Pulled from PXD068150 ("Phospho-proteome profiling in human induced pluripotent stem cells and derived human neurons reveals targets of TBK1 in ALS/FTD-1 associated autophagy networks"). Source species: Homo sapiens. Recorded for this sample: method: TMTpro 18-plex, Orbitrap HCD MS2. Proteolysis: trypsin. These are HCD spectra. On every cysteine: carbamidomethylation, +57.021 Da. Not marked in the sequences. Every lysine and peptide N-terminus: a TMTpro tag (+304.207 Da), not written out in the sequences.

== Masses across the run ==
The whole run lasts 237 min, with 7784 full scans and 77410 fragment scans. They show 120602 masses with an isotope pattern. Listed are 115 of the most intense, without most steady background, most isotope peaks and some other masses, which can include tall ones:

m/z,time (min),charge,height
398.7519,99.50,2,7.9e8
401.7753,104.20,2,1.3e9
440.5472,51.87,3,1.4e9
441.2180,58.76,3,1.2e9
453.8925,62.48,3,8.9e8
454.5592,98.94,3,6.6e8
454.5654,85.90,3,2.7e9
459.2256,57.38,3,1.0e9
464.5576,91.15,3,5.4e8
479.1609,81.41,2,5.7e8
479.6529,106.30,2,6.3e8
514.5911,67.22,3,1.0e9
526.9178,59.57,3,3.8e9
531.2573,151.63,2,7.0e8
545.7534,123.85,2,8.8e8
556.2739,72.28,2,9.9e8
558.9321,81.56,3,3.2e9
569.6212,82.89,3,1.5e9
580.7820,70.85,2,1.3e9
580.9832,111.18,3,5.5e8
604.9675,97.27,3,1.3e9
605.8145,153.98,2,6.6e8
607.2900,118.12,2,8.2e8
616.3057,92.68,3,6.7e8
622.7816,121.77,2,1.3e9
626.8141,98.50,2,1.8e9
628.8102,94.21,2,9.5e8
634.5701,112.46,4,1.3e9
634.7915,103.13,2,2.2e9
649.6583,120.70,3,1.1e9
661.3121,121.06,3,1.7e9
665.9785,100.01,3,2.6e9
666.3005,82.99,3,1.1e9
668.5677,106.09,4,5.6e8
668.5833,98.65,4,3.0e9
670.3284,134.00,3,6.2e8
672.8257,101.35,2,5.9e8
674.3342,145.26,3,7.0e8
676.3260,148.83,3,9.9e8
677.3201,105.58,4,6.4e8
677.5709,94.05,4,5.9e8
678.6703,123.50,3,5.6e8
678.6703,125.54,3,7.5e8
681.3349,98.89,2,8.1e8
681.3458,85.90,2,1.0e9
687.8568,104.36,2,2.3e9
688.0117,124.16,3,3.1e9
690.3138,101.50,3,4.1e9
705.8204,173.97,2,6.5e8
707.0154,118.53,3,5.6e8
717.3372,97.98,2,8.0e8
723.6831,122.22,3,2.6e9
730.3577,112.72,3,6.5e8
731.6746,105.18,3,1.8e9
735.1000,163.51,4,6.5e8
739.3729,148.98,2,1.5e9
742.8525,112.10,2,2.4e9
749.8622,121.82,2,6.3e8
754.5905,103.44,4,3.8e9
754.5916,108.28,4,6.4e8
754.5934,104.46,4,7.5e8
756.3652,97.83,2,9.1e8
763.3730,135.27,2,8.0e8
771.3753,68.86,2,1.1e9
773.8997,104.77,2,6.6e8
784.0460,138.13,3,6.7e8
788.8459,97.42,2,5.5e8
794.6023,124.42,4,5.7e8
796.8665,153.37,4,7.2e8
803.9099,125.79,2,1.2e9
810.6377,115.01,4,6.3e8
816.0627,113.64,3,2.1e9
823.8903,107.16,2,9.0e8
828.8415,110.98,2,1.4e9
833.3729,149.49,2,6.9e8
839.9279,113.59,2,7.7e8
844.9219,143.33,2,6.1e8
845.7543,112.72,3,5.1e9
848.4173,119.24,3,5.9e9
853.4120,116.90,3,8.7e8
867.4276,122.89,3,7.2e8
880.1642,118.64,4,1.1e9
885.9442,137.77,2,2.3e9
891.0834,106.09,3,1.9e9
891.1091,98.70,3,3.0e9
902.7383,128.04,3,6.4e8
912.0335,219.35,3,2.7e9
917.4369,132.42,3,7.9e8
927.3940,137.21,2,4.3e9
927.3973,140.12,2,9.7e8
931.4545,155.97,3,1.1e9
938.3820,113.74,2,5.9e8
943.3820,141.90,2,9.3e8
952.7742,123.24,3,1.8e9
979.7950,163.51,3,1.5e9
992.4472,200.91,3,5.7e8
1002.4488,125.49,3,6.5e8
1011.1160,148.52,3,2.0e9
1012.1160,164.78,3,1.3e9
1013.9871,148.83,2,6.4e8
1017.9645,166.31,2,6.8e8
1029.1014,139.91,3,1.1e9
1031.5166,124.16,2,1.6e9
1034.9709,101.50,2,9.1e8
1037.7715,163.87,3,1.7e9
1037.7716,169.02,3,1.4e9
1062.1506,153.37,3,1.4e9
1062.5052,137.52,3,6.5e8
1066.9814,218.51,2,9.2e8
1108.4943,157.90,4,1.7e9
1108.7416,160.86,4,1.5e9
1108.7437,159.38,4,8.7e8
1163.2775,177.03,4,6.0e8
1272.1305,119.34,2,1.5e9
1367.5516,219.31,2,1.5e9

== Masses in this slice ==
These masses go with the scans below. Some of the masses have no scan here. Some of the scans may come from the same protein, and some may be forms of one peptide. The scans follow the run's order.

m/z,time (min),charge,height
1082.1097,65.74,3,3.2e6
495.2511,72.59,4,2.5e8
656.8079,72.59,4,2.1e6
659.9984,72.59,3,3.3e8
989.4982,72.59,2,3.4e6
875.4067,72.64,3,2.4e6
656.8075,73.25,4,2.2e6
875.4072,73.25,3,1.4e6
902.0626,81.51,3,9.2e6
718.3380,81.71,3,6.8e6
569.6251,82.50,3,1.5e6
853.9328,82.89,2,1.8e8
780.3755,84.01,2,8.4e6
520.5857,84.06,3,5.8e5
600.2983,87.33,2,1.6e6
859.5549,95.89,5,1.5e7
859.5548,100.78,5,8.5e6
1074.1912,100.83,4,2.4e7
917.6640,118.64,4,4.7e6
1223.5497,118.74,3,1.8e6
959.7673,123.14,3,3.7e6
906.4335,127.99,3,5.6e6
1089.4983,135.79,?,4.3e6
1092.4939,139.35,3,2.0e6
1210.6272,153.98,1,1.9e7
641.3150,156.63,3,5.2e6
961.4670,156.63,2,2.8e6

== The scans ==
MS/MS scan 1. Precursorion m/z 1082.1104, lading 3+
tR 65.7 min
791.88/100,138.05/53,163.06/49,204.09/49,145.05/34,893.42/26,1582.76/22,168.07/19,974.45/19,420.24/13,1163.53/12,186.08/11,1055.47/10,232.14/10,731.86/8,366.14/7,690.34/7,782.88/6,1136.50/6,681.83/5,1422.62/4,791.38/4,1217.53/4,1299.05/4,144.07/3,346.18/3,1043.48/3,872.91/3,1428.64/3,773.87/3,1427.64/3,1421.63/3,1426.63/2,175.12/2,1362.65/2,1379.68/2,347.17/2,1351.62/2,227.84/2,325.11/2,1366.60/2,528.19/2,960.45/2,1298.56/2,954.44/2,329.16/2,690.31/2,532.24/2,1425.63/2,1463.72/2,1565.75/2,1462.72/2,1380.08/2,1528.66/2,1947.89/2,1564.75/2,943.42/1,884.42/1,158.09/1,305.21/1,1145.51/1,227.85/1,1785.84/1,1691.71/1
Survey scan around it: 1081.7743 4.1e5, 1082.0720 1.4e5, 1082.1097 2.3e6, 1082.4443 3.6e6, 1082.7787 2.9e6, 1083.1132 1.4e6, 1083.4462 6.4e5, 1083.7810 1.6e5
Ranking: none found

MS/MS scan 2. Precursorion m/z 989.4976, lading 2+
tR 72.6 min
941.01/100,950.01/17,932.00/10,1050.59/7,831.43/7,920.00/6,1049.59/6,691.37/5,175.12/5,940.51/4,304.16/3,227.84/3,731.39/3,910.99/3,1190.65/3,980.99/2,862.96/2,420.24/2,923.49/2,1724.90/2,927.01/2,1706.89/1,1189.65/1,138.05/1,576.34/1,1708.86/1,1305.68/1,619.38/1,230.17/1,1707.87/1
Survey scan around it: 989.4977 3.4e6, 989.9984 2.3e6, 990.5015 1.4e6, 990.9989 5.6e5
Ranking:
1) DRDAS(ph)PSKEER - 99%
Source protein: Probable ATP-dependent RNA helicase DDX23 (DDX23, Q9BUQ8)
Peak annotations:
175.12	y1
304.16	y2
420.24	b1
576.34	b2
691.37	b3
831.43	b5-H3PO4
940.51	precursor-H3PO4^2+
1049.59	y6
1050.59	y6 M+1
1189.65	y8-H3PO4

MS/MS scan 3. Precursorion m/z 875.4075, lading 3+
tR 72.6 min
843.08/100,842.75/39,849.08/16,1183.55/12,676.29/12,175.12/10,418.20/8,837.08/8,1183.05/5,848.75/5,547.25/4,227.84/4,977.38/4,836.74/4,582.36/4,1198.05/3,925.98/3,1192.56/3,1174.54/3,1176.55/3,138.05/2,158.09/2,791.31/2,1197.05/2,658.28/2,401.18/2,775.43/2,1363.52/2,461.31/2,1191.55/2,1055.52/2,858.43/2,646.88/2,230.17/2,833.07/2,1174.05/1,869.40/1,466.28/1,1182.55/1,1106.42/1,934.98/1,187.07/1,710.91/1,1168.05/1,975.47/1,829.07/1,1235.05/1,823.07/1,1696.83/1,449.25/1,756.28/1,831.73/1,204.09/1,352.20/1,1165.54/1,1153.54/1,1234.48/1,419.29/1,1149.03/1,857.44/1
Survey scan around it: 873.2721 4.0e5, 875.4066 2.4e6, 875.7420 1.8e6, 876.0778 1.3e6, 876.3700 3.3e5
Ranking:
1) RKGSGS(ph)EQEGEDEEGGER - 65%
2) RKGS(ph)GSEQEGEDEEGGER - 30%
The fragments leave the site open.
Source protein: RNA polymerase-associated protein CTR9 homolog (CTR9, Q6PD62)
Peak annotations for the first candidate:
158.09	y1-NH3
175.12	y1
401.18	y4-NH3
418.20	y4
461.31	b1
547.25	y5
582.36	b6-H3PO4^2+
646.88	b7-H3PO4^2+
658.28	y6-H2O
676.29	y6
710.91	b8-H3PO4^2+
775.43	b9-H3PO4^2+
791.31	y7
842.75	precursor-H3PO4^3+
843.08	precursor-H3PO4^3+ M+1
869.40	precursor-H2O^3+
925.98	b12-H3PO4^2+
977.38	y9
1106.42	y10
1176.55	b17-H3PO4^2+
1234.48	y11
1363.52	y12

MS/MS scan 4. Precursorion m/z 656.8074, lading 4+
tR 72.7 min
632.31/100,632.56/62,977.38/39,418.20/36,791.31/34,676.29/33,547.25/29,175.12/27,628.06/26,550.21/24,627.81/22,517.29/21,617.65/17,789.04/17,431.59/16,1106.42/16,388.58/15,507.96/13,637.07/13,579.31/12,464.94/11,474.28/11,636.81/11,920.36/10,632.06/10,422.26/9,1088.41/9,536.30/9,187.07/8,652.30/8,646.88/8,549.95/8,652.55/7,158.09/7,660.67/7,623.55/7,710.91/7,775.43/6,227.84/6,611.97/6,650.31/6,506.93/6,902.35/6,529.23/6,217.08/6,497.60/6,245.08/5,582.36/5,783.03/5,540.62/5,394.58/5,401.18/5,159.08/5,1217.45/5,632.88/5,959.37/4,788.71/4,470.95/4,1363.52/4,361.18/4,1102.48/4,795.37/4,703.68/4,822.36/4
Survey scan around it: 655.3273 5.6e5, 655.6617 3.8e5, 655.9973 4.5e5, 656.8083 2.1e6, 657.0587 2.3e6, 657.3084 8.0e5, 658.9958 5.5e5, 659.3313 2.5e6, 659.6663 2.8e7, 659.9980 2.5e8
Ranking:
1) RKGSGS(ph)EQEGEDEEGGER - 55%
2) RKGS(ph)GSEQEGEDEEGGER - 45%
The fragments leave the site open.
Source protein: RNA polymerase-associated protein CTR9 homolog (CTR9, Q6PD62)
Peak annotations for the first candidate:
158.09	y1-NH3
159.08	internal EG-CO
175.12	y1
187.07	internal EG
217.08	internal ED-CO
245.08	internal ED
361.18	y3
401.18	y4-NH3
418.20	y4
506.93	b8^3+
529.23	y5-H2O
547.25	y5
549.95	b9^3+
582.36	b6-H3PO4^2+
611.97	b11^3+
632.31	precursor-H3PO4^4+
632.56	precursor-H3PO4^4+ M+1
646.88	b7-H3PO4^2+
650.31	b12^3+
652.30	precursor-H2O^4+
652.55	precursor-NH3^4+
676.29	y6
710.91	b8-H3PO4^2+
775.43	b9-H3PO4^2+
791.31	y7
902.35	y8-H2O
920.36	y8
959.37	y9-H2O
977.38	y9
1088.41	y10-H2O
1106.42	y10
1217.45	y11-NH3
1363.52	y12

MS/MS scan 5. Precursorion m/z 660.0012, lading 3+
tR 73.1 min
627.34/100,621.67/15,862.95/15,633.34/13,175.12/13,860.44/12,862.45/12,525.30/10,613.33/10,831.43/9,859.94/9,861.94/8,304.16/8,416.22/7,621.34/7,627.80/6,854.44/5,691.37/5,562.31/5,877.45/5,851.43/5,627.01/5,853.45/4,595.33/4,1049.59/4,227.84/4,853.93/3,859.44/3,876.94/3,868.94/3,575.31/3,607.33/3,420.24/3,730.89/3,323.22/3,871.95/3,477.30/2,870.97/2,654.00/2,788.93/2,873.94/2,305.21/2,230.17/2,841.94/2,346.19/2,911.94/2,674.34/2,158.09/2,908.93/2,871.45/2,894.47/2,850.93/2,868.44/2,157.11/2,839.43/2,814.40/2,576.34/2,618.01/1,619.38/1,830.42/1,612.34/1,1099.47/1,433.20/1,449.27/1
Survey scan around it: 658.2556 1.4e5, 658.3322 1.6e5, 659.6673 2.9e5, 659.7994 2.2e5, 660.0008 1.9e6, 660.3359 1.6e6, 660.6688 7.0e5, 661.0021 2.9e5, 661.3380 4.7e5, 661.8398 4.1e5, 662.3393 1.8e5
Same neutral mass as scan 2, at another charge and at about the same time. The peaks in common include that scan's b1, b2, b3, y1, y2 and y6.
Ranking:
1) DRDAS(ph)PSKEER - 99%
Source protein: Probable ATP-dependent RNA helicase DDX23 (DDX23, Q9BUQ8)
Peak annotations:
157.11	y1-H2O
158.09	y1-NH3
175.12	y1
304.16	y2
305.21	intact tag
346.19	b3^2+
416.22	b5-H3PO4^2+
420.24	b1
433.20	y3
525.30	y6^2+
576.34	b2
595.33	y8-H3PO4^2+
627.34	precursor-H3PO4^3+
654.00	precursor-H2O^3+
674.34	b3-NH3
691.37	b3
730.89	y10-H3PO4^2+
788.93	b9-H3PO4^2+
831.43	b5-H3PO4
853.45	b10-H3PO4^2+
1049.59	y6

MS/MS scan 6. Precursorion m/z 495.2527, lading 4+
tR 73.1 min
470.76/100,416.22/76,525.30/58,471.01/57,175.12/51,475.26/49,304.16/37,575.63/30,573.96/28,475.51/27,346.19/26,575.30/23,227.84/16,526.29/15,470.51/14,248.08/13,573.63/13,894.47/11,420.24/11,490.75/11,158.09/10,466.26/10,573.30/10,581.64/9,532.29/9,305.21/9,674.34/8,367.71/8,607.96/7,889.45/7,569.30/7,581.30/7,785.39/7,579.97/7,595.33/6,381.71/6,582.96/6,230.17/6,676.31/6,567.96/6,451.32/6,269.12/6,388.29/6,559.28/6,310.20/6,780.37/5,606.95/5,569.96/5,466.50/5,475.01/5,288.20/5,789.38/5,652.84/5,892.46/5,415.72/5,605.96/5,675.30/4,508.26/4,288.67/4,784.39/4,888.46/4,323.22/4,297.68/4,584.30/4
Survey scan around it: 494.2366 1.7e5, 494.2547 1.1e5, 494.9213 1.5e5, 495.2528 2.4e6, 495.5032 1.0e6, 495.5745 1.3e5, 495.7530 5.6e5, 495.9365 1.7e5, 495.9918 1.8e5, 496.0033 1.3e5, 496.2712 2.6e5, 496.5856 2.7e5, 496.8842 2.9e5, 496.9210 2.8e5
The same neutral mass as scan 5, in a different charge state and at about the same time. Recurring here: that scan's b1, b3^2+, y1, y2 and y6^2+.
Ranking:
1) DRDAS(ph)PSKEER - 99%
Source protein: Probable ATP-dependent RNA helicase DDX23 (DDX23, Q9BUQ8)
Peak annotations:
158.09	y1-NH3
175.12	y1
288.67	b2^2+
304.16	y2
305.21	intact tag
346.19	b3^2+
381.71	b4^2+
416.22	b5-H3PO4^2+
420.24	b1
470.76	precursor-H3PO4^4+
471.01	precursor-H3PO4^4+ M+1
490.75	precursor-H2O^4+
508.26	b7-H3PO4^2+
525.30	y6^2+
595.33	y8-H3PO4^2+
652.84	y9-H3PO4^2+
674.34	b3-NH3
784.39	internal S(ph)PSK

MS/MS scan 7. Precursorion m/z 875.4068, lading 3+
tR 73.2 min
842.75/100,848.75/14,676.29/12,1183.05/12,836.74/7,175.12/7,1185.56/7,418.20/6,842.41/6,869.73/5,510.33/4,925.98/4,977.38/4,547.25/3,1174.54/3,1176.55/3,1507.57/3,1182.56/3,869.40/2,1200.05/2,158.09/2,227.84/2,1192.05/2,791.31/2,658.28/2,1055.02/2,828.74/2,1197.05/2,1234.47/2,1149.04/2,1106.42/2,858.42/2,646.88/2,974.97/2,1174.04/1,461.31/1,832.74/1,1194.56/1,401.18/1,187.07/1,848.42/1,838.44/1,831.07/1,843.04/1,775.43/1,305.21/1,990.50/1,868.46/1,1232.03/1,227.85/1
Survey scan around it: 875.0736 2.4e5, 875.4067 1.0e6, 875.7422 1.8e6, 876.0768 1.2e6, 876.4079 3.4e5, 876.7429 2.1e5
Ranking:
1) RKGS(ph)GSEQEGEDEEGGER - 98%
Source protein: RNA polymerase-associated protein CTR9 homolog (CTR9, Q6PD62)
Peak annotations:
158.09	y1-NH3
175.12	y1
187.07	internal EG
305.21	intact tag
401.18	y4-NH3
418.20	y4
461.31	b1
510.33	b4-H3PO4^2+
547.25	y5
646.88	b7-H3PO4^2+
658.28	y6-H2O
676.29	y6
775.43	b9-H3PO4^2+
791.31	y7
842.75	precursor-H3PO4^3+
868.46	b11-H3PO4^2+
869.40	precursor-H2O^3+
869.73	precursor-NH3^3+
925.98	b12-H3PO4^2+
974.97	b12^2+
977.38	y9
990.50	b13-H3PO4^2+
1055.02	b14-H3PO4^2+
1106.42	y10
1234.47	y11
1507.57	y14

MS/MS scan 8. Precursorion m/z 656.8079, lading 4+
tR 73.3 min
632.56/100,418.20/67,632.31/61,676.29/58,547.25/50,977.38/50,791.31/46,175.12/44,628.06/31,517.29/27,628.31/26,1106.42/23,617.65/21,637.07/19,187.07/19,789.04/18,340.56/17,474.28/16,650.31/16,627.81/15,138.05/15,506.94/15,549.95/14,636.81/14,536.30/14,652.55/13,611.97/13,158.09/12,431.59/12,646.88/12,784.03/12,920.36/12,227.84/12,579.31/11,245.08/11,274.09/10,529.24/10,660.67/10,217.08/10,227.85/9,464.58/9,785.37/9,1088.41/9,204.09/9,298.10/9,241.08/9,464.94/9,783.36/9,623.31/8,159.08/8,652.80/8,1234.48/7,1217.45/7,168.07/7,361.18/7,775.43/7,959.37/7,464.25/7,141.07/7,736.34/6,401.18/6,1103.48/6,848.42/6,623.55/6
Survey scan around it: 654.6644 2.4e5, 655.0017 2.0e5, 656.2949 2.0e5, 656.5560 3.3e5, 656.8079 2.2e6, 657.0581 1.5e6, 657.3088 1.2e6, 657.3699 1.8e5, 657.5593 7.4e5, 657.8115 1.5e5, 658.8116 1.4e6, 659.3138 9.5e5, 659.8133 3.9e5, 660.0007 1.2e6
Same neutral mass as scan 7, in a different charge state and at about the same time. A modification may sit on another residue here, which would move the fragments between the two sites. Shared peaks include scan 7's y1, y4, y5, y6, y7, y9, y10 and y11.
Ranking:
1) RKGSGS(ph)EQEGEDEEGGER - 50%
2) RKGS(ph)GSEQEGEDEEGGER - 50%
The fragments leave the site open.
Source protein: RNA polymerase-associated protein CTR9 homolog (CTR9, Q6PD62)
Peak annotations for the first candidate:
158.09	y1-NH3
159.08	internal EG-CO
175.12	y1
187.07	internal EG
217.08	internal ED-CO
245.08	internal ED
361.18	y3
401.18	y4-NH3
418.20	y4
464.25	b7^3+
464.58	b7^3+ M+1
506.94	b8^3+
529.24	y5-H2O
547.25	y5
549.95	b9^3+
611.97	b11^3+
632.31	precursor-H3PO4^4+
632.56	precursor-H3PO4^4+ M+1
646.88	b7-H3PO4^2+
650.31	b12^3+
652.55	precursor-NH3^4+
652.80	precursor-NH3^4+ M+1
676.29	y6
736.34	b14^3+
775.43	b9-H3PO4^2+
791.31	y7
920.36	y8
959.37	y9-H2O
977.38	y9
1088.41	y10-H2O
1106.42	y10
1217.45	y11-NH3
1234.48	y11

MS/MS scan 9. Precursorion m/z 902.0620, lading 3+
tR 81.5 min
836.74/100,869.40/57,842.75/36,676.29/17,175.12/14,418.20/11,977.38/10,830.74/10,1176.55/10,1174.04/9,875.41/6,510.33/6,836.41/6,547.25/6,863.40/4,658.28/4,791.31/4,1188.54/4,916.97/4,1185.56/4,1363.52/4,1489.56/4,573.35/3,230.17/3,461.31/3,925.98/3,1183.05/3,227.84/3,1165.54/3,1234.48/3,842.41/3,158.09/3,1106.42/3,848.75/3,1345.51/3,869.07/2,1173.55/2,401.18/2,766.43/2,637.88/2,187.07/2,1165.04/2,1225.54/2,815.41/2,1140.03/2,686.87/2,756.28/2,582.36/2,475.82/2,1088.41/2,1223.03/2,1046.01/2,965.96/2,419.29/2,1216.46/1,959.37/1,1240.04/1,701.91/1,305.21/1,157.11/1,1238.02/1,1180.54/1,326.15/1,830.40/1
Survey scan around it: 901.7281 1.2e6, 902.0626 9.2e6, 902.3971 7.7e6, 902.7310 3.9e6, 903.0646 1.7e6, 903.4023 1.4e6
Relative to scan 7, this peptide measures about 79.97 Da heavier. Recurring here: that scan's y1, y4, y5, y6, y7, y9, y10 and y11.
Ranking:
1) RKGS(ph)GS(ph)EQEGEDEEGGER - 99%
Source protein: RNA polymerase-associated protein CTR9 homolog (CTR9, Q6PD62)
Peak annotations:
157.11	y1-H2O
158.09	y1-NH3
175.12	y1
305.21	intact tag
401.18	y4-NH3
418.20	y4
461.31	b1
475.82	b3^2+
510.33	b4-H3PO4^2+
547.25	y5
658.28	y6-H2O
676.29	y6
686.87	b7-H3PO4^2+
791.31	y7
815.41	b9-H3PO4^2+
869.40	precursor-H3PO4^3+
959.37	y9-H2O
965.96	b12-H3PO4^2+
977.38	y9
1088.41	y10-H2O
1106.42	y10
1216.46	y11-H2O
1234.48	y11
1345.51	y12-H2O
1363.52	y12
1489.56	y14-H3PO4

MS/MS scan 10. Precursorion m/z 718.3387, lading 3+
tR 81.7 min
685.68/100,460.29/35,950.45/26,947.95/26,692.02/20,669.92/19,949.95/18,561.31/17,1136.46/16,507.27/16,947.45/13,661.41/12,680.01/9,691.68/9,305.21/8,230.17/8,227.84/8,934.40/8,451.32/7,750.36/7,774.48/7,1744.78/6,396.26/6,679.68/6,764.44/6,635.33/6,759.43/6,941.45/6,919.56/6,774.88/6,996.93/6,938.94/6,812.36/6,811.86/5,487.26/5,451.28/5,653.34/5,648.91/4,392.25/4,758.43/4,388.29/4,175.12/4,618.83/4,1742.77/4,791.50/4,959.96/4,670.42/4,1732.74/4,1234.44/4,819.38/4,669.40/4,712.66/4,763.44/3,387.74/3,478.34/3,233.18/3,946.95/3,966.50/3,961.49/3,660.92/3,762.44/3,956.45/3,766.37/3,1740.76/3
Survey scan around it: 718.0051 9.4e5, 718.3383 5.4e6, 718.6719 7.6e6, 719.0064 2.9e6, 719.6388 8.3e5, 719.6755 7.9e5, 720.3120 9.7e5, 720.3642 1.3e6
Ranking:
1) SDQDS(ph)DSDQPSRK - 99%
Source protein: RNA polymerase-associated protein CTR9 homolog (CTR9, Q6PD62)
Peak annotations:
305.21	intact tag
387.74	y4-NH3^2+
392.25	b1
396.26	y4^2+
451.28	y5-H2O^2+
451.32	y1
460.29	y5^2+
507.27	b2
561.31	y7^2+
618.83	y8^2+
635.33	b3
653.34	y9-H3PO4^2+
685.68	precursor-H3PO4^3+
712.66	precursor-NH3^3+
750.36	b4
774.48	y4-NH3
774.88	y11-H3PO4^2+
791.50	y4
819.38	b5-H3PO4
919.56	y5
934.40	b6-H3PO4
1136.46	b8-H3PO4
1234.44	b8

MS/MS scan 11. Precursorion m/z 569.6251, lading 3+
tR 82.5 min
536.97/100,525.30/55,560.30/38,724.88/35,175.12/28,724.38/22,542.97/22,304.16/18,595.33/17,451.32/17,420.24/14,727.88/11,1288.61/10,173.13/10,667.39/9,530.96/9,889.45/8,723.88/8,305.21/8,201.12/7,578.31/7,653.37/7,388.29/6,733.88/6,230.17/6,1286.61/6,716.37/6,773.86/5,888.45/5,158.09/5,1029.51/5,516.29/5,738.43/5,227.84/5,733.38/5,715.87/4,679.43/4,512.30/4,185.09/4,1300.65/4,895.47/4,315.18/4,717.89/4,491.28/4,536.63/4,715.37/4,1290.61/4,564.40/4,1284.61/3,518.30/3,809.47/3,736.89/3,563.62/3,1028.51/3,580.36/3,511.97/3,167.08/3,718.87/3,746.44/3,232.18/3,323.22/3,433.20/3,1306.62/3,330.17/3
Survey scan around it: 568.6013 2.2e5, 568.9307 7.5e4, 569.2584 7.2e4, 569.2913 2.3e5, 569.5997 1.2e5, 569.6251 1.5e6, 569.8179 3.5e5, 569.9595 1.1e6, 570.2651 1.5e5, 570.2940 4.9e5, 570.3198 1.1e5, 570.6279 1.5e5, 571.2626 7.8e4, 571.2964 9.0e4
Relative to scan 2, this peptide measures about 271.13 Da lighter. Shared peaks include scan 2's b1, y1 and y2.
Ranking:
1) DAS(ph)PSKEER - 85%
2) DASPS(ph)KEER - 15%
The fragments leave the site open.
Source protein: Probable ATP-dependent RNA helicase DDX23 (DDX23, Q9BUQ8)
Peak annotations for the first candidate:
158.09	y1-NH3
167.08	internal PS-H2O
175.12	y1
185.09	internal PS
304.16	y2
305.21	intact tag
420.24	b1
433.20	y3
491.28	b2
516.29	y6-H2O^2+
525.30	y6^2+
536.97	precursor-H3PO4^3+
560.30	b3-H3PO4
563.62	precursor-H2O^3+
595.33	y8-H3PO4^2+
653.37	b7-H3PO4^2+
717.89	b8-H3PO4^2+
746.44	internal PSKE

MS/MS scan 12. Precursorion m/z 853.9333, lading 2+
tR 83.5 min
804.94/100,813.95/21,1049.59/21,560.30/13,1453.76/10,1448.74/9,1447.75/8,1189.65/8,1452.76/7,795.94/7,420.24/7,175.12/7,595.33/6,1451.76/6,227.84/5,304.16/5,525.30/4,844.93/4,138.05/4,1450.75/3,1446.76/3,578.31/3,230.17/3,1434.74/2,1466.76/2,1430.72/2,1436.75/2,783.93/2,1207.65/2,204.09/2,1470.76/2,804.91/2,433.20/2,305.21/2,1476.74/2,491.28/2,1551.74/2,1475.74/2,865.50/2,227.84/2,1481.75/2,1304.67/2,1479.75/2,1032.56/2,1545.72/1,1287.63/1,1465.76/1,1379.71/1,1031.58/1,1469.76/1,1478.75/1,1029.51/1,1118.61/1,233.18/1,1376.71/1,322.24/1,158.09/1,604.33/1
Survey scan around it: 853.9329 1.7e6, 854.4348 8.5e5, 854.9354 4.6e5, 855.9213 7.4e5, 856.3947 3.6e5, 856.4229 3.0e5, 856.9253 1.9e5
Same neutral mass as scan 11, in a different charge state. Recurring here: scan 11's b1, b2, y1, y2, y3 and y6^2+.
Ranking:
1) DAS(ph)PSKEER - 99%
Source protein: Probable ATP-dependent RNA helicase DDX23 (DDX23, Q9BUQ8)
Peak annotations:
158.09	y1-NH3
175.12	y1
304.16	y2
305.21	intact tag
420.24	b1
433.20	y3
491.28	b2
525.30	y6^2+
560.30	b3-H3PO4
595.33	y8-H3PO4^2+
804.94	precursor-H3PO4^2+
844.93	precursor-H2O^2+
865.50	y4
1031.58	y6-H2O
1032.56	y6-NH3
1049.59	y6
1118.61	y7-H3PO4
1189.65	y8-H3PO4
1287.63	y8

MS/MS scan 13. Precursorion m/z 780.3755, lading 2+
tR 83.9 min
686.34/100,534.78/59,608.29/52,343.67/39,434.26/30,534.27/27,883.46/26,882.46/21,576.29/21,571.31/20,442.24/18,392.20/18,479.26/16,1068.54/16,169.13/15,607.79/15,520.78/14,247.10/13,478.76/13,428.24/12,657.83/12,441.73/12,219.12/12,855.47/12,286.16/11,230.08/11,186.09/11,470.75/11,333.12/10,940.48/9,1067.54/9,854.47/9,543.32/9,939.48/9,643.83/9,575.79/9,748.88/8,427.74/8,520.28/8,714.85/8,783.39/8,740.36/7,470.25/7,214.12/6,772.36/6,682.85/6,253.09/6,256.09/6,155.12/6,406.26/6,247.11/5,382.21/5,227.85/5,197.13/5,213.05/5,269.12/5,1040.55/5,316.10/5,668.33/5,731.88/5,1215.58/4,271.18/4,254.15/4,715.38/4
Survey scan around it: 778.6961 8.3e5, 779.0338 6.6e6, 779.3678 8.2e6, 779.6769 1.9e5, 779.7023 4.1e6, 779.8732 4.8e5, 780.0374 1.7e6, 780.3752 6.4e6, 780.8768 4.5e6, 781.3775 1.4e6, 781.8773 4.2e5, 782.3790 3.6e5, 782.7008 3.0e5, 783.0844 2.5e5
Ranking:
1) EHDPVGQM(ox)VNN - 99%
Source protein: Exportin-2 (CSE1L, P55060)
Peak annotations:
230.08	y2-NH3
247.10	y2
254.15	internal PVG
333.12	internal GQM(ox)
382.21	internal PVGQ
406.26	a1
434.26	b1
441.73	b5^2+
470.25	b6^2+
534.27	b7^2+
543.32	a2
571.31	b2
607.79	b8^2+
668.33	b3-H2O
686.34	b3
783.39	b4
854.47	a5
882.46	b5
939.48	b6
940.48	b6 M+1
1067.54	b7

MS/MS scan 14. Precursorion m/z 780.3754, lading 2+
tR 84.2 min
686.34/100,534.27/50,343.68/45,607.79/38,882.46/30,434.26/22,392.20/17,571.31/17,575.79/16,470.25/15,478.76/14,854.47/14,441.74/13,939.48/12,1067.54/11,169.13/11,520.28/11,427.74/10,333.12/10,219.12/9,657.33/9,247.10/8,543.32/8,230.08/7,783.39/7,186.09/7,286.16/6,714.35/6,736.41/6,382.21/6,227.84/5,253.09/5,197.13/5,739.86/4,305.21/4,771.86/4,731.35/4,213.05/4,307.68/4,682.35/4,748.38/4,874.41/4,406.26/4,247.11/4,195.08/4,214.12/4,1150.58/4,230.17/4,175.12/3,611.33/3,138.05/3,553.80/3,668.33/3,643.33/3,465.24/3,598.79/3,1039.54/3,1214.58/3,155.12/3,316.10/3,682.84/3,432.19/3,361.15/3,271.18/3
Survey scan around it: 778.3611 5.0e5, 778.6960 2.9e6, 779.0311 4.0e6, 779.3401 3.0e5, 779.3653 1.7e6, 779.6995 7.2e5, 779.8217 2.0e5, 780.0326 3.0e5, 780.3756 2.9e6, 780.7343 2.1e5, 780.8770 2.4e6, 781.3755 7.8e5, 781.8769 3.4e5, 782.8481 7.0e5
Same precursor as scan 13 and at about the same time. Recurring here: scan 13's b5, b5^2+, b6, b6^2+, b7, b7^2+, b8^2+ and y2.
Ranking:
1) EHDPVGQM(ox)VNN - 99%
Source protein: Exportin-2 (CSE1L, P55060)
Peak annotations:
169.13	internal PV-CO
186.09	internal GQ
197.13	internal PV
214.12	internal VN
219.12	internal M(ox)V-CO
230.08	y2-NH3
247.10	y2
247.11	internal M(ox)V
253.09	internal HD
305.21	intact tag
333.12	internal GQM(ox)
361.15	internal M(ox)VN
382.21	internal PVGQ
406.26	a1
432.19	internal VGQM(ox)
434.26	b1
441.74	b5^2+
470.25	b6^2+
534.27	b7^2+
543.32	a2
571.31	b2
598.79	b8-H2O^2+
607.79	b8^2+
657.33	b9^2+
668.33	b3-H2O
686.34	b3
714.35	b10^2+
748.38	precursor-CH4SO^2+
771.86	precursor-NH3^2+
783.39	b4
854.47	a5
874.41	y8
882.46	b5
939.48	b6
1039.54	a7
1067.54	b7
1150.58	b8-CH4SO
1214.58	b8

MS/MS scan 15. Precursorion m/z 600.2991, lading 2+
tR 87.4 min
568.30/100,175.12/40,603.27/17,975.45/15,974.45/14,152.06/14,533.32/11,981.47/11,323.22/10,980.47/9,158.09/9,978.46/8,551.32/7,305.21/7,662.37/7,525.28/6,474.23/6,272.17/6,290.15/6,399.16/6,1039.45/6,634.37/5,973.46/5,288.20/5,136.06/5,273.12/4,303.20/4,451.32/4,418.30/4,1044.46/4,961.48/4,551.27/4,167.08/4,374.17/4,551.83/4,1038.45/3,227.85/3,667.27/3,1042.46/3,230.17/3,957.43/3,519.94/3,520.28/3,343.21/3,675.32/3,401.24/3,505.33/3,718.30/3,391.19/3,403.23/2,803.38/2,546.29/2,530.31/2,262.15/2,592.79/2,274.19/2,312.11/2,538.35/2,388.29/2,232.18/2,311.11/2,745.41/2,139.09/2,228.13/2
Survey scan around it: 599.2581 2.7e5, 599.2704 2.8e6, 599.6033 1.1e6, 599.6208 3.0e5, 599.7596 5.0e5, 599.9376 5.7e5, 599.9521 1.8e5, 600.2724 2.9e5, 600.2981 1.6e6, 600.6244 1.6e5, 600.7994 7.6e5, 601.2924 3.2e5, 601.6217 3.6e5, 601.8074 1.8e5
Ranking:
1) LDEM(ox)TDR - 99%
Source protein: Probable ATP-dependent RNA helicase DDX23 (DDX23, Q9BUQ8)
Peak annotations:
158.09	y1-NH3
175.12	y1
273.12	y2-NH3
290.15	y2
305.21	intact tag
374.17	y3-NH3
391.19	y3
418.30	b1
474.23	y4-CH4SO
505.33	a2
533.32	b2
568.30	precursor-CH4SO^2+
603.27	y5-CH4SO
634.37	a3
662.37	b3
667.27	y5
718.30	y6-CH4SO
745.41	b4-CH4SO
961.48	b6-CH4SO

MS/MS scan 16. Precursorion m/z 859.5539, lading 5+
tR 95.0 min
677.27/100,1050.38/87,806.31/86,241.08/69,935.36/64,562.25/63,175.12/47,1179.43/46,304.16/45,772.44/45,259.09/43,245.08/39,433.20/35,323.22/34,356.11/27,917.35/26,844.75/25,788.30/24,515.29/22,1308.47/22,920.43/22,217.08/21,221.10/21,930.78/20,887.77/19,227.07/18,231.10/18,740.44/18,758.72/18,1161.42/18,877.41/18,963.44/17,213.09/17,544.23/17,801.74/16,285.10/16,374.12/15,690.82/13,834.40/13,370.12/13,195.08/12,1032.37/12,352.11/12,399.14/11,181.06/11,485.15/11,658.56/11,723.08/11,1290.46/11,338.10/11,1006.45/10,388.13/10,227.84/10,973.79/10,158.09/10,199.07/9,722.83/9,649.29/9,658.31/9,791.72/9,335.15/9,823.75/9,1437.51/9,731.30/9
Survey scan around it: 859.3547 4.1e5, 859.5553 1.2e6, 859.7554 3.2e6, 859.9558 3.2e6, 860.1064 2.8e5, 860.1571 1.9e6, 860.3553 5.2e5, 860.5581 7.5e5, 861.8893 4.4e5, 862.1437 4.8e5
Ranking:
1) M(ox)HNLHGTKPPPS(ph)EGS(ph)DEEEEEEDEEDEEER - 85%
2) none of these - 15%
Source protein: Glutamate-rich WD repeat-containing protein 1 (GRWD1, Q9BQ67)
Peak annotations:
158.09	y1-NH3
175.12	y1
217.08	internal DE-CO
227.07	internal DE-H2O
231.10	internal EE-CO
241.08	internal EE-H2O
245.08	internal DE
259.09	internal EE
304.16	y2
356.11	internal DEE-H2O
370.12	internal EEE-H2O
374.12	internal DEE
388.13	internal EEE
433.20	y3
515.29	b8^3+
544.23	y4-H2O
562.25	y4
677.27	y5
772.44	b8^2+
788.30	y6-H2O
806.31	y6
917.35	y7-H2O
935.36	y7
1032.37	y8-H2O
1050.38	y8
1161.42	y9-H2O
1179.43	y9
1290.46	y10-H2O
1308.47	y10
1437.51	y11

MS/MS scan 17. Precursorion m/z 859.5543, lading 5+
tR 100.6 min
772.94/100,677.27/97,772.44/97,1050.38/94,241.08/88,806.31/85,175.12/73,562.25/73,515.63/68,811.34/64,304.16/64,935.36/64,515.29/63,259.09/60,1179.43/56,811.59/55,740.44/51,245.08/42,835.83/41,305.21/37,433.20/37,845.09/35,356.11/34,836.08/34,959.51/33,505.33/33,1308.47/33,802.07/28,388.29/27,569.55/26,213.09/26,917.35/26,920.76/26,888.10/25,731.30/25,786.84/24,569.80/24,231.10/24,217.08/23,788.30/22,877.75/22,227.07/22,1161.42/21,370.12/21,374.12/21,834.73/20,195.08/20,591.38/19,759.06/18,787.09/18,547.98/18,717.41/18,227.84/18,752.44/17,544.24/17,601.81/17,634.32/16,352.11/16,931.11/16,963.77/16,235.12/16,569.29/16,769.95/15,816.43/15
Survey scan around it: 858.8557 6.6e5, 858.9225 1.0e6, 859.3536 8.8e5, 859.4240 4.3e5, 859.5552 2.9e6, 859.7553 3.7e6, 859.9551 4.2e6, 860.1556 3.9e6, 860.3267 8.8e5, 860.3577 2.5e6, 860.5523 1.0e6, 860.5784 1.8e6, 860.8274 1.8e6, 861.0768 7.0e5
The same precursor as scan 16, but 6 min later. Recurring here: scan 16's y3, y4, y5, y6, y7, y8, y9 and y10.
Ranking:
1) M(ox)HNLHGTKPPPS(ph)EGS(ph)DEEEEEEDEEDEEER - 85%
2) none of these - 15%
Source protein: Glutamate-rich WD repeat-containing protein 1 (GRWD1, Q9BQ67)
Peak annotations:
175.12	y1
304.16	y2
305.21	intact tag
356.11	internal DEE-H2O
374.12	internal DEE
433.20	y3
515.29	b8^3+
515.63	b8^3+ M+1
544.24	y4-H2O
562.25	y4
591.38	internal GTK
677.27	y5
752.44	b4-CH4SO
772.44	b8^2+
772.94	b8^2+ M+1
788.30	y6-H2O
806.31	y6
816.43	b4
917.35	y7-H2O
935.36	y7
1050.38	y8
1161.42	y9-H2O
1179.43	y9
1308.47	y10

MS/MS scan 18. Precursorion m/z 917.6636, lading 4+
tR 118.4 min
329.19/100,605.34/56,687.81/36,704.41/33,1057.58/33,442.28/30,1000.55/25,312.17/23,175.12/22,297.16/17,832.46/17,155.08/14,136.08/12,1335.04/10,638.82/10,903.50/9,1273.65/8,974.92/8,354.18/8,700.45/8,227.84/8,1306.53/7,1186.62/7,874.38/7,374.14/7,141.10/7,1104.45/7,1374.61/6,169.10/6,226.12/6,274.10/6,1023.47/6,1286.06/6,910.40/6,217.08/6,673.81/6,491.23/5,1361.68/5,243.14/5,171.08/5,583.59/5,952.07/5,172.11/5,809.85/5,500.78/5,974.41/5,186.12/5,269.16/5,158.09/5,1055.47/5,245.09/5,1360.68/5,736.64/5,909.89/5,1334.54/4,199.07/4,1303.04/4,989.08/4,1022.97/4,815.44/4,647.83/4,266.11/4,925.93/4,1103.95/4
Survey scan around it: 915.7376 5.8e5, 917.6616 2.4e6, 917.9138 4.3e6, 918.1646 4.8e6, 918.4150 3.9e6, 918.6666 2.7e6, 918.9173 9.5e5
Ranking:
1) RRTCET(ph)GEPM(ox)EAESGDTSSEGPAQVYLPGR - 50%
2) RRT(ph)CETGEPM(ox)EAESGDTSSEGPAQVYLPGR - 45%
The fragments leave the site open.
Source protein: Glutamate-rich WD repeat-containing protein 1 (GRWD1, Q9BQ67)
Peak annotations for the first candidate:
136.08	imm. Y
141.10	internal PA-CO
155.08	internal GP
158.09	y1-NH3
169.10	internal PA
175.12	y1
199.07	internal ES-H2O
217.08	internal ES
226.12	internal GPA
245.09	internal PM(ox)
274.10	internal ESG
297.16	internal PAQ
312.17	y3-NH3
329.19	y3
354.18	internal GPAQ
374.14	internal EPM(ox)
442.28	y4
491.23	b9^3+
500.78	y9^2+
605.34	y5
638.82	b8-H3PO4^2+
687.81	b8^2+
700.45	b3-H2O
704.41	y6
809.85	b10^2+
815.44	y7-NH3
832.46	y7
874.38	b11^2+
903.50	y8
909.89	b12^2+
910.40	b12^2+ M+1
974.41	b13^2+
974.92	b13^2+ M+1
1000.55	y9
1057.58	y10
1103.95	b16^2+
1104.45	b16^2+ M+1
1186.62	y11
1273.65	y12
1334.54	b21^2+
1335.04	b21^2+ M+1
1360.68	y13
1361.68	y13 M+1
1374.61	b8

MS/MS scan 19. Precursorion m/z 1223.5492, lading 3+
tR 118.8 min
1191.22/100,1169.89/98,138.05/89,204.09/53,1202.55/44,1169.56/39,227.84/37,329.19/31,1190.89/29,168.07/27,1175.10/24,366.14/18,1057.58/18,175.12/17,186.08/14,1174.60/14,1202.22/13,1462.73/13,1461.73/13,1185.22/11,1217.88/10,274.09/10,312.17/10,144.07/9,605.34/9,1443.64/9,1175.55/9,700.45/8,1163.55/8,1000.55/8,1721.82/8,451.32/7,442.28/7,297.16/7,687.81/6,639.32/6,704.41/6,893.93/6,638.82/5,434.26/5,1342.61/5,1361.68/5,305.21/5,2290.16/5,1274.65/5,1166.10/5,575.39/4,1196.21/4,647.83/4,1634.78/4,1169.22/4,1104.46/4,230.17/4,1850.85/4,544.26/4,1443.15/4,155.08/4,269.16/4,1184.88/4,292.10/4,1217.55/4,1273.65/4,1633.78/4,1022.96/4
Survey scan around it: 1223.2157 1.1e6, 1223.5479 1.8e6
Ranking:
1) RRT(ph)CETGEPM(ox)EAESGDTSSEGPAQVYLPGR via the M+1 peak - 80%
2) RRTCET(ph)GEPM(ox)EAESGDTSSEGPAQVYLPGR via the M+1 peak - 5%
3) none of these - 15%
The fragments leave the site open.
Source protein: Glutamate-rich WD repeat-containing protein 1 (GRWD1, Q9BQ67)
Peak annotations for the first candidate:
175.12	y1
305.21	intact tag
312.17	y3-NH3
329.19	y3
442.28	y4
544.26	b5^2+
605.34	y5
638.82	b8-H3PO4^2+
639.32	b8-H3PO4^2+ M+1
687.81	b8^2+
700.45	b3-H3PO4
704.41	y6
1000.55	y9
1057.58	y10
1273.65	y12
1274.65	y12 M+1
1461.73	y14
1462.73	y14 M+1
1633.78	y16
1634.78	y16 M+1

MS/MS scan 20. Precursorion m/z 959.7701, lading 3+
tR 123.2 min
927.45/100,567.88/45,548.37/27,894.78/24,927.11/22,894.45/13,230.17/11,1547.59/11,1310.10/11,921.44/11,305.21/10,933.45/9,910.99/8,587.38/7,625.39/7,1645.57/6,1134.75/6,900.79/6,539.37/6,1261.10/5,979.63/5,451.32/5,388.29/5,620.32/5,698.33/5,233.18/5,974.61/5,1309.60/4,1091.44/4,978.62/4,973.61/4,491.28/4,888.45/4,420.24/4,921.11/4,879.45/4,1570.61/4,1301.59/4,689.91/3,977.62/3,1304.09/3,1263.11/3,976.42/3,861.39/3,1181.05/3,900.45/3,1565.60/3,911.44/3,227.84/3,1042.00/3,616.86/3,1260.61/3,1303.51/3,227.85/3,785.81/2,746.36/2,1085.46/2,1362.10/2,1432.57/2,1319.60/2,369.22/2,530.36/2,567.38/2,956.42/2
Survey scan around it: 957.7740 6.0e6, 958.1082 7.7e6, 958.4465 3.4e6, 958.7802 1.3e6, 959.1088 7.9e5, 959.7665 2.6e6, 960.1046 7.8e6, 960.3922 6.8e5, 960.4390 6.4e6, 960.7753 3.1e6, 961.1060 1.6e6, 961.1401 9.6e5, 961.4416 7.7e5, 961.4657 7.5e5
Ranking:
1) GEEGS(ph)DDDET(ph)EN(deam)GPKPK - 90%
Source protein: RNA polymerase-associated protein CTR9 homolog (CTR9, Q6PD62)
Peak annotations:
305.21	intact tag
451.32	y1
491.28	b2
530.36	y2-H2O
539.37	y4^2+
548.37	y2
567.88	y5^2+
587.38	internal GPK
620.32	b3
625.39	y6^2+
689.91	y7^2+
746.36	b5-H3PO4
861.39	b6-H3PO4
927.11	precursor-H3PO4^3+
976.42	b7-H3PO4
1091.44	b8-H3PO4
1134.75	y5
1645.57	b12-H3PO4

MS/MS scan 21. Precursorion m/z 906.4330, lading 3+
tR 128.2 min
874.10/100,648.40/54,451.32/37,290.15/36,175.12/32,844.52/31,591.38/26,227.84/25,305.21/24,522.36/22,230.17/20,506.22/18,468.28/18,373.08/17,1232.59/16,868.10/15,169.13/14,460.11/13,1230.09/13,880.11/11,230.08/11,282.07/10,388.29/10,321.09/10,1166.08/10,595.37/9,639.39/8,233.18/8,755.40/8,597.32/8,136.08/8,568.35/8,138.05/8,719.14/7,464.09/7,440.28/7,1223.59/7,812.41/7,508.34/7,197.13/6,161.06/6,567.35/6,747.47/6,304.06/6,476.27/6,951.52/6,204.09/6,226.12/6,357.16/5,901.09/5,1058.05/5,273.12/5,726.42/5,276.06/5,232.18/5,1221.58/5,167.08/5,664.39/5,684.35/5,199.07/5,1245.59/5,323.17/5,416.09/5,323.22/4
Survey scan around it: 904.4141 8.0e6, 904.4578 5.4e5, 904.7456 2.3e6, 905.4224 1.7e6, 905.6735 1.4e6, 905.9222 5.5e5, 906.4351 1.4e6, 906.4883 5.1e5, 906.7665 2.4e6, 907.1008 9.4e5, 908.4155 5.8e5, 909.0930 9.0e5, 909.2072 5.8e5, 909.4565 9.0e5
Ranking:
1) YESQLS(ph)TNEEKVDTDDR - 65%
2) YESQLST(ph)NEEKVDTDDR - 20%
The fragments leave the site open.
Source protein: Zinc transporter ZIP6 (SLC39A6, Q13433)
Peak annotations for the first candidate:
136.08	imm. Y
175.12	y1
273.12	y2-NH3
290.15	y2
305.21	intact tag
440.28	a1
468.28	b1
506.22	y4
597.32	b2
684.35	b3
812.41	b4

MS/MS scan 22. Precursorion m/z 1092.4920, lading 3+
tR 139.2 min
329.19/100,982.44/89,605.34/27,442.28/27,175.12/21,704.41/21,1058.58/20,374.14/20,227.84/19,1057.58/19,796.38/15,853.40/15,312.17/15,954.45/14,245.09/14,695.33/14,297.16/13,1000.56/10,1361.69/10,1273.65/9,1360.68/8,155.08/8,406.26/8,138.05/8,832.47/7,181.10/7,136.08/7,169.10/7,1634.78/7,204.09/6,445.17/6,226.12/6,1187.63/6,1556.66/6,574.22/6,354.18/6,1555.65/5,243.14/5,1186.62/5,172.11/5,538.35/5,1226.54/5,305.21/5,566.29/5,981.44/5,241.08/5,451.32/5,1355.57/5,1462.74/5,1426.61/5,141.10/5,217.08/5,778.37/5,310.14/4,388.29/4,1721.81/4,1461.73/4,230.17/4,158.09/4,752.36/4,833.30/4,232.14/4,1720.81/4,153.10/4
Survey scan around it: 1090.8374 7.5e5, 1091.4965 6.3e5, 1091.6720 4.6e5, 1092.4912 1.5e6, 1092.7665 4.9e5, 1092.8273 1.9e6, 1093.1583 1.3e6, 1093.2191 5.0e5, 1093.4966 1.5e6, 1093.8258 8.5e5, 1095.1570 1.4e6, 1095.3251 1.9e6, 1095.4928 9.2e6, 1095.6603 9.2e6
Ranking:
1) TCETGEPM(ox)EAESGDTSSEGPAQVYLPGR - 99%
Source protein: Glutamate-rich WD repeat-containing protein 1 (GRWD1, Q9BQ67)
Peak annotations:
136.08	imm. Y
141.10	internal PA-CO
155.08	internal GP
158.09	y1-NH3
169.10	internal PA
175.12	y1
217.08	internal ES
226.12	internal GPA
232.14	y2
245.09	internal PM(ox)
297.16	internal PAQ
305.21	intact tag
312.17	y3-NH3
329.19	y3
354.18	internal GPAQ
374.14	internal EPM(ox)
406.26	b1
442.28	y4
445.17	internal PM(ox)EA
566.29	b2
574.22	internal PM(ox)EAE
605.34	y5
695.33	b3
704.41	y6
778.37	b4-H2O
796.38	b4
832.47	y7
853.40	b5
954.45	a6
982.44	b6
1000.56	y9
1057.58	y10
1058.58	y10 M+1
1186.62	y11
1187.63	y11 M+1
1226.54	b8
1273.65	y12
1355.57	b9
1360.68	y13
1361.69	y13 M+1
1426.61	b10
1461.73	y14
1462.74	y14 M+1
1555.65	b11
1556.66	b11 M+1
1720.81	y17
1721.81	y17 M+1

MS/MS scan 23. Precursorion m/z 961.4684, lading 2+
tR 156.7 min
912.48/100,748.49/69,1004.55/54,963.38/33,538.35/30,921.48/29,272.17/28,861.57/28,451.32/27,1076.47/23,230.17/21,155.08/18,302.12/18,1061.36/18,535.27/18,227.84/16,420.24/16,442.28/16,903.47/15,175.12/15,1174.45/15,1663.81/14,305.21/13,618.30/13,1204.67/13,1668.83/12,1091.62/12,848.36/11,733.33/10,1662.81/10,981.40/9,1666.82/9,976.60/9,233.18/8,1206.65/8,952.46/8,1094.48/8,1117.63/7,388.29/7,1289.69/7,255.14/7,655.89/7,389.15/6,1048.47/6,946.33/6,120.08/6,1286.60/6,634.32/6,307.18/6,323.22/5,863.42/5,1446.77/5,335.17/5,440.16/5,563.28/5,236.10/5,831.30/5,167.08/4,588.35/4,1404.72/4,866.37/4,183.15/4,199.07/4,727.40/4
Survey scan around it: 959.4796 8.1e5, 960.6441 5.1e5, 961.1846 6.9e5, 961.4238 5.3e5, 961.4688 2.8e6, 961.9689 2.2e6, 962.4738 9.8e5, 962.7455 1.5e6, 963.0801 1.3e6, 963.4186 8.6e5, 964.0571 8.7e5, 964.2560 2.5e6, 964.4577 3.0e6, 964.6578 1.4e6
Ranking:
1) DDT(ph)DDDLPISK - 99%
Source protein: RNA polymerase-associated protein CTR9 homolog (CTR9, Q6PD62)
Peak annotations:
305.21	intact tag
420.24	b1
451.32	y1
535.27	b2
538.35	y2
618.30	b3-H3PO4
733.33	b4-H3PO4
748.49	y4
831.30	b4
848.36	b5-H3PO4
861.57	y5
912.48	precursor-H3PO4^2+
946.33	b5
952.46	precursor-H2O^2+
963.38	b6-H3PO4
976.60	y6
1061.36	b6
1076.47	b7-H3PO4
1091.62	y7
1174.45	b7
1206.65	y8
1286.60	b9-H3PO4
1289.69	y9-H3PO4
1404.72	y10-H3PO4

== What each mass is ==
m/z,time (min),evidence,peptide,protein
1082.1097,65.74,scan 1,unlabelled,-
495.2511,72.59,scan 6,DRDAS(ph)PSKEER,DDX23
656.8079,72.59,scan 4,RKGSGS(ph)EQEGEDEEGGER (site uncertain),CTR9
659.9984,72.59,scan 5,DRDAS(ph)PSKEER,DDX23
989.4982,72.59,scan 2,DRDAS(ph)PSKEER,DDX23
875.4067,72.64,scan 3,RKGSGS(ph)EQEGEDEEGGER (site uncertain),CTR9
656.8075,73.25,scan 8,RKGSGS(ph)EQEGEDEEGGER (site uncertain),CTR9
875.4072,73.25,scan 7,RKGS(ph)GSEQEGEDEEGGER,CTR9
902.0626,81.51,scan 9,RKGS(ph)GS(ph)EQEGEDEEGGER,CTR9
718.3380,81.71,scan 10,SDQDS(ph)DSDQPSRK,CTR9
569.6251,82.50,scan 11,DAS(ph)PSKEER (site uncertain),DDX23
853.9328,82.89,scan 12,DAS(ph)PSKEER,DDX23
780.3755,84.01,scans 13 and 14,EHDPVGQM(ox)VNN,CSE1L
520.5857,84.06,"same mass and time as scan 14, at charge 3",EHDPVGQM(ox)VNN,CSE1L
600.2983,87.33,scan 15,LDEM(ox)TDR,DDX23
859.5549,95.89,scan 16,M(ox)HNLHGTKPPPS(ph)EGS(ph)DEEEEEEDEEDEEER,GRWD1
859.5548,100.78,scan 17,M(ox)HNLHGTKPPPS(ph)EGS(ph)DEEEEEEDEEDEEER,GRWD1
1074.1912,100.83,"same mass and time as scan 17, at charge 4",M(ox)HNLHGTKPPPS(ph)EGS(ph)DEEEEEEDEEDEEER,GRWD1
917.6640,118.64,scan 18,RRTCET(ph)GEPM(ox)EAESGDTSSEGPAQVYLPGR (site uncertain),GRWD1
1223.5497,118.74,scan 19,RRT(ph)CETGEPM(ox)EAESGDTSSEGPAQVYLPGR via the M+1 peak (site uncertain),GRWD1
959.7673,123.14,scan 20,GEEGS(ph)DDDET(ph)EN(deam)GPKPK,CTR9
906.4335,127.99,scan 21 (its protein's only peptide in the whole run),YESQLS(ph)TNEEKVDTDDR (site uncertain),SLC39A6 (rests on one peptide)
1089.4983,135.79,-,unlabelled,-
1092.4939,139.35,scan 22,TCETGEPM(ox)EAESGDTSSEGPAQVYLPGR,GRWD1
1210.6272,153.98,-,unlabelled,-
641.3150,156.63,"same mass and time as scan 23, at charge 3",DDT(ph)DDDLPISK,CTR9
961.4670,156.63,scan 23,DDT(ph)DDDLPISK,CTR9

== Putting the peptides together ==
- Scans 2, 5, 6, 11, 12 and 15: 3 peptides of Probable ATP-dependent RNA helicase DDX23 (DDX23, Q9BUQ8). These scans cover residues 10-20 and 362-368 of its 820 residues.
- Scans 3, 4, 7, 8, 9, 10, 20 and 23: 4 peptides of RNA polymerase-associated protein CTR9 homolog (CTR9, Q6PD62). These scans cover residues 923-933, 938-955, 966-982 and 1081-1093 of its 1173 residues.
- Scans 16, 17, 18, 19 and 22: 3 peptides of Glutamate-rich WD repeat-containing protein 1 (GRWD1, Q9BQ67). These scans cover residues 8-37 and 108-137 of its 446 residues.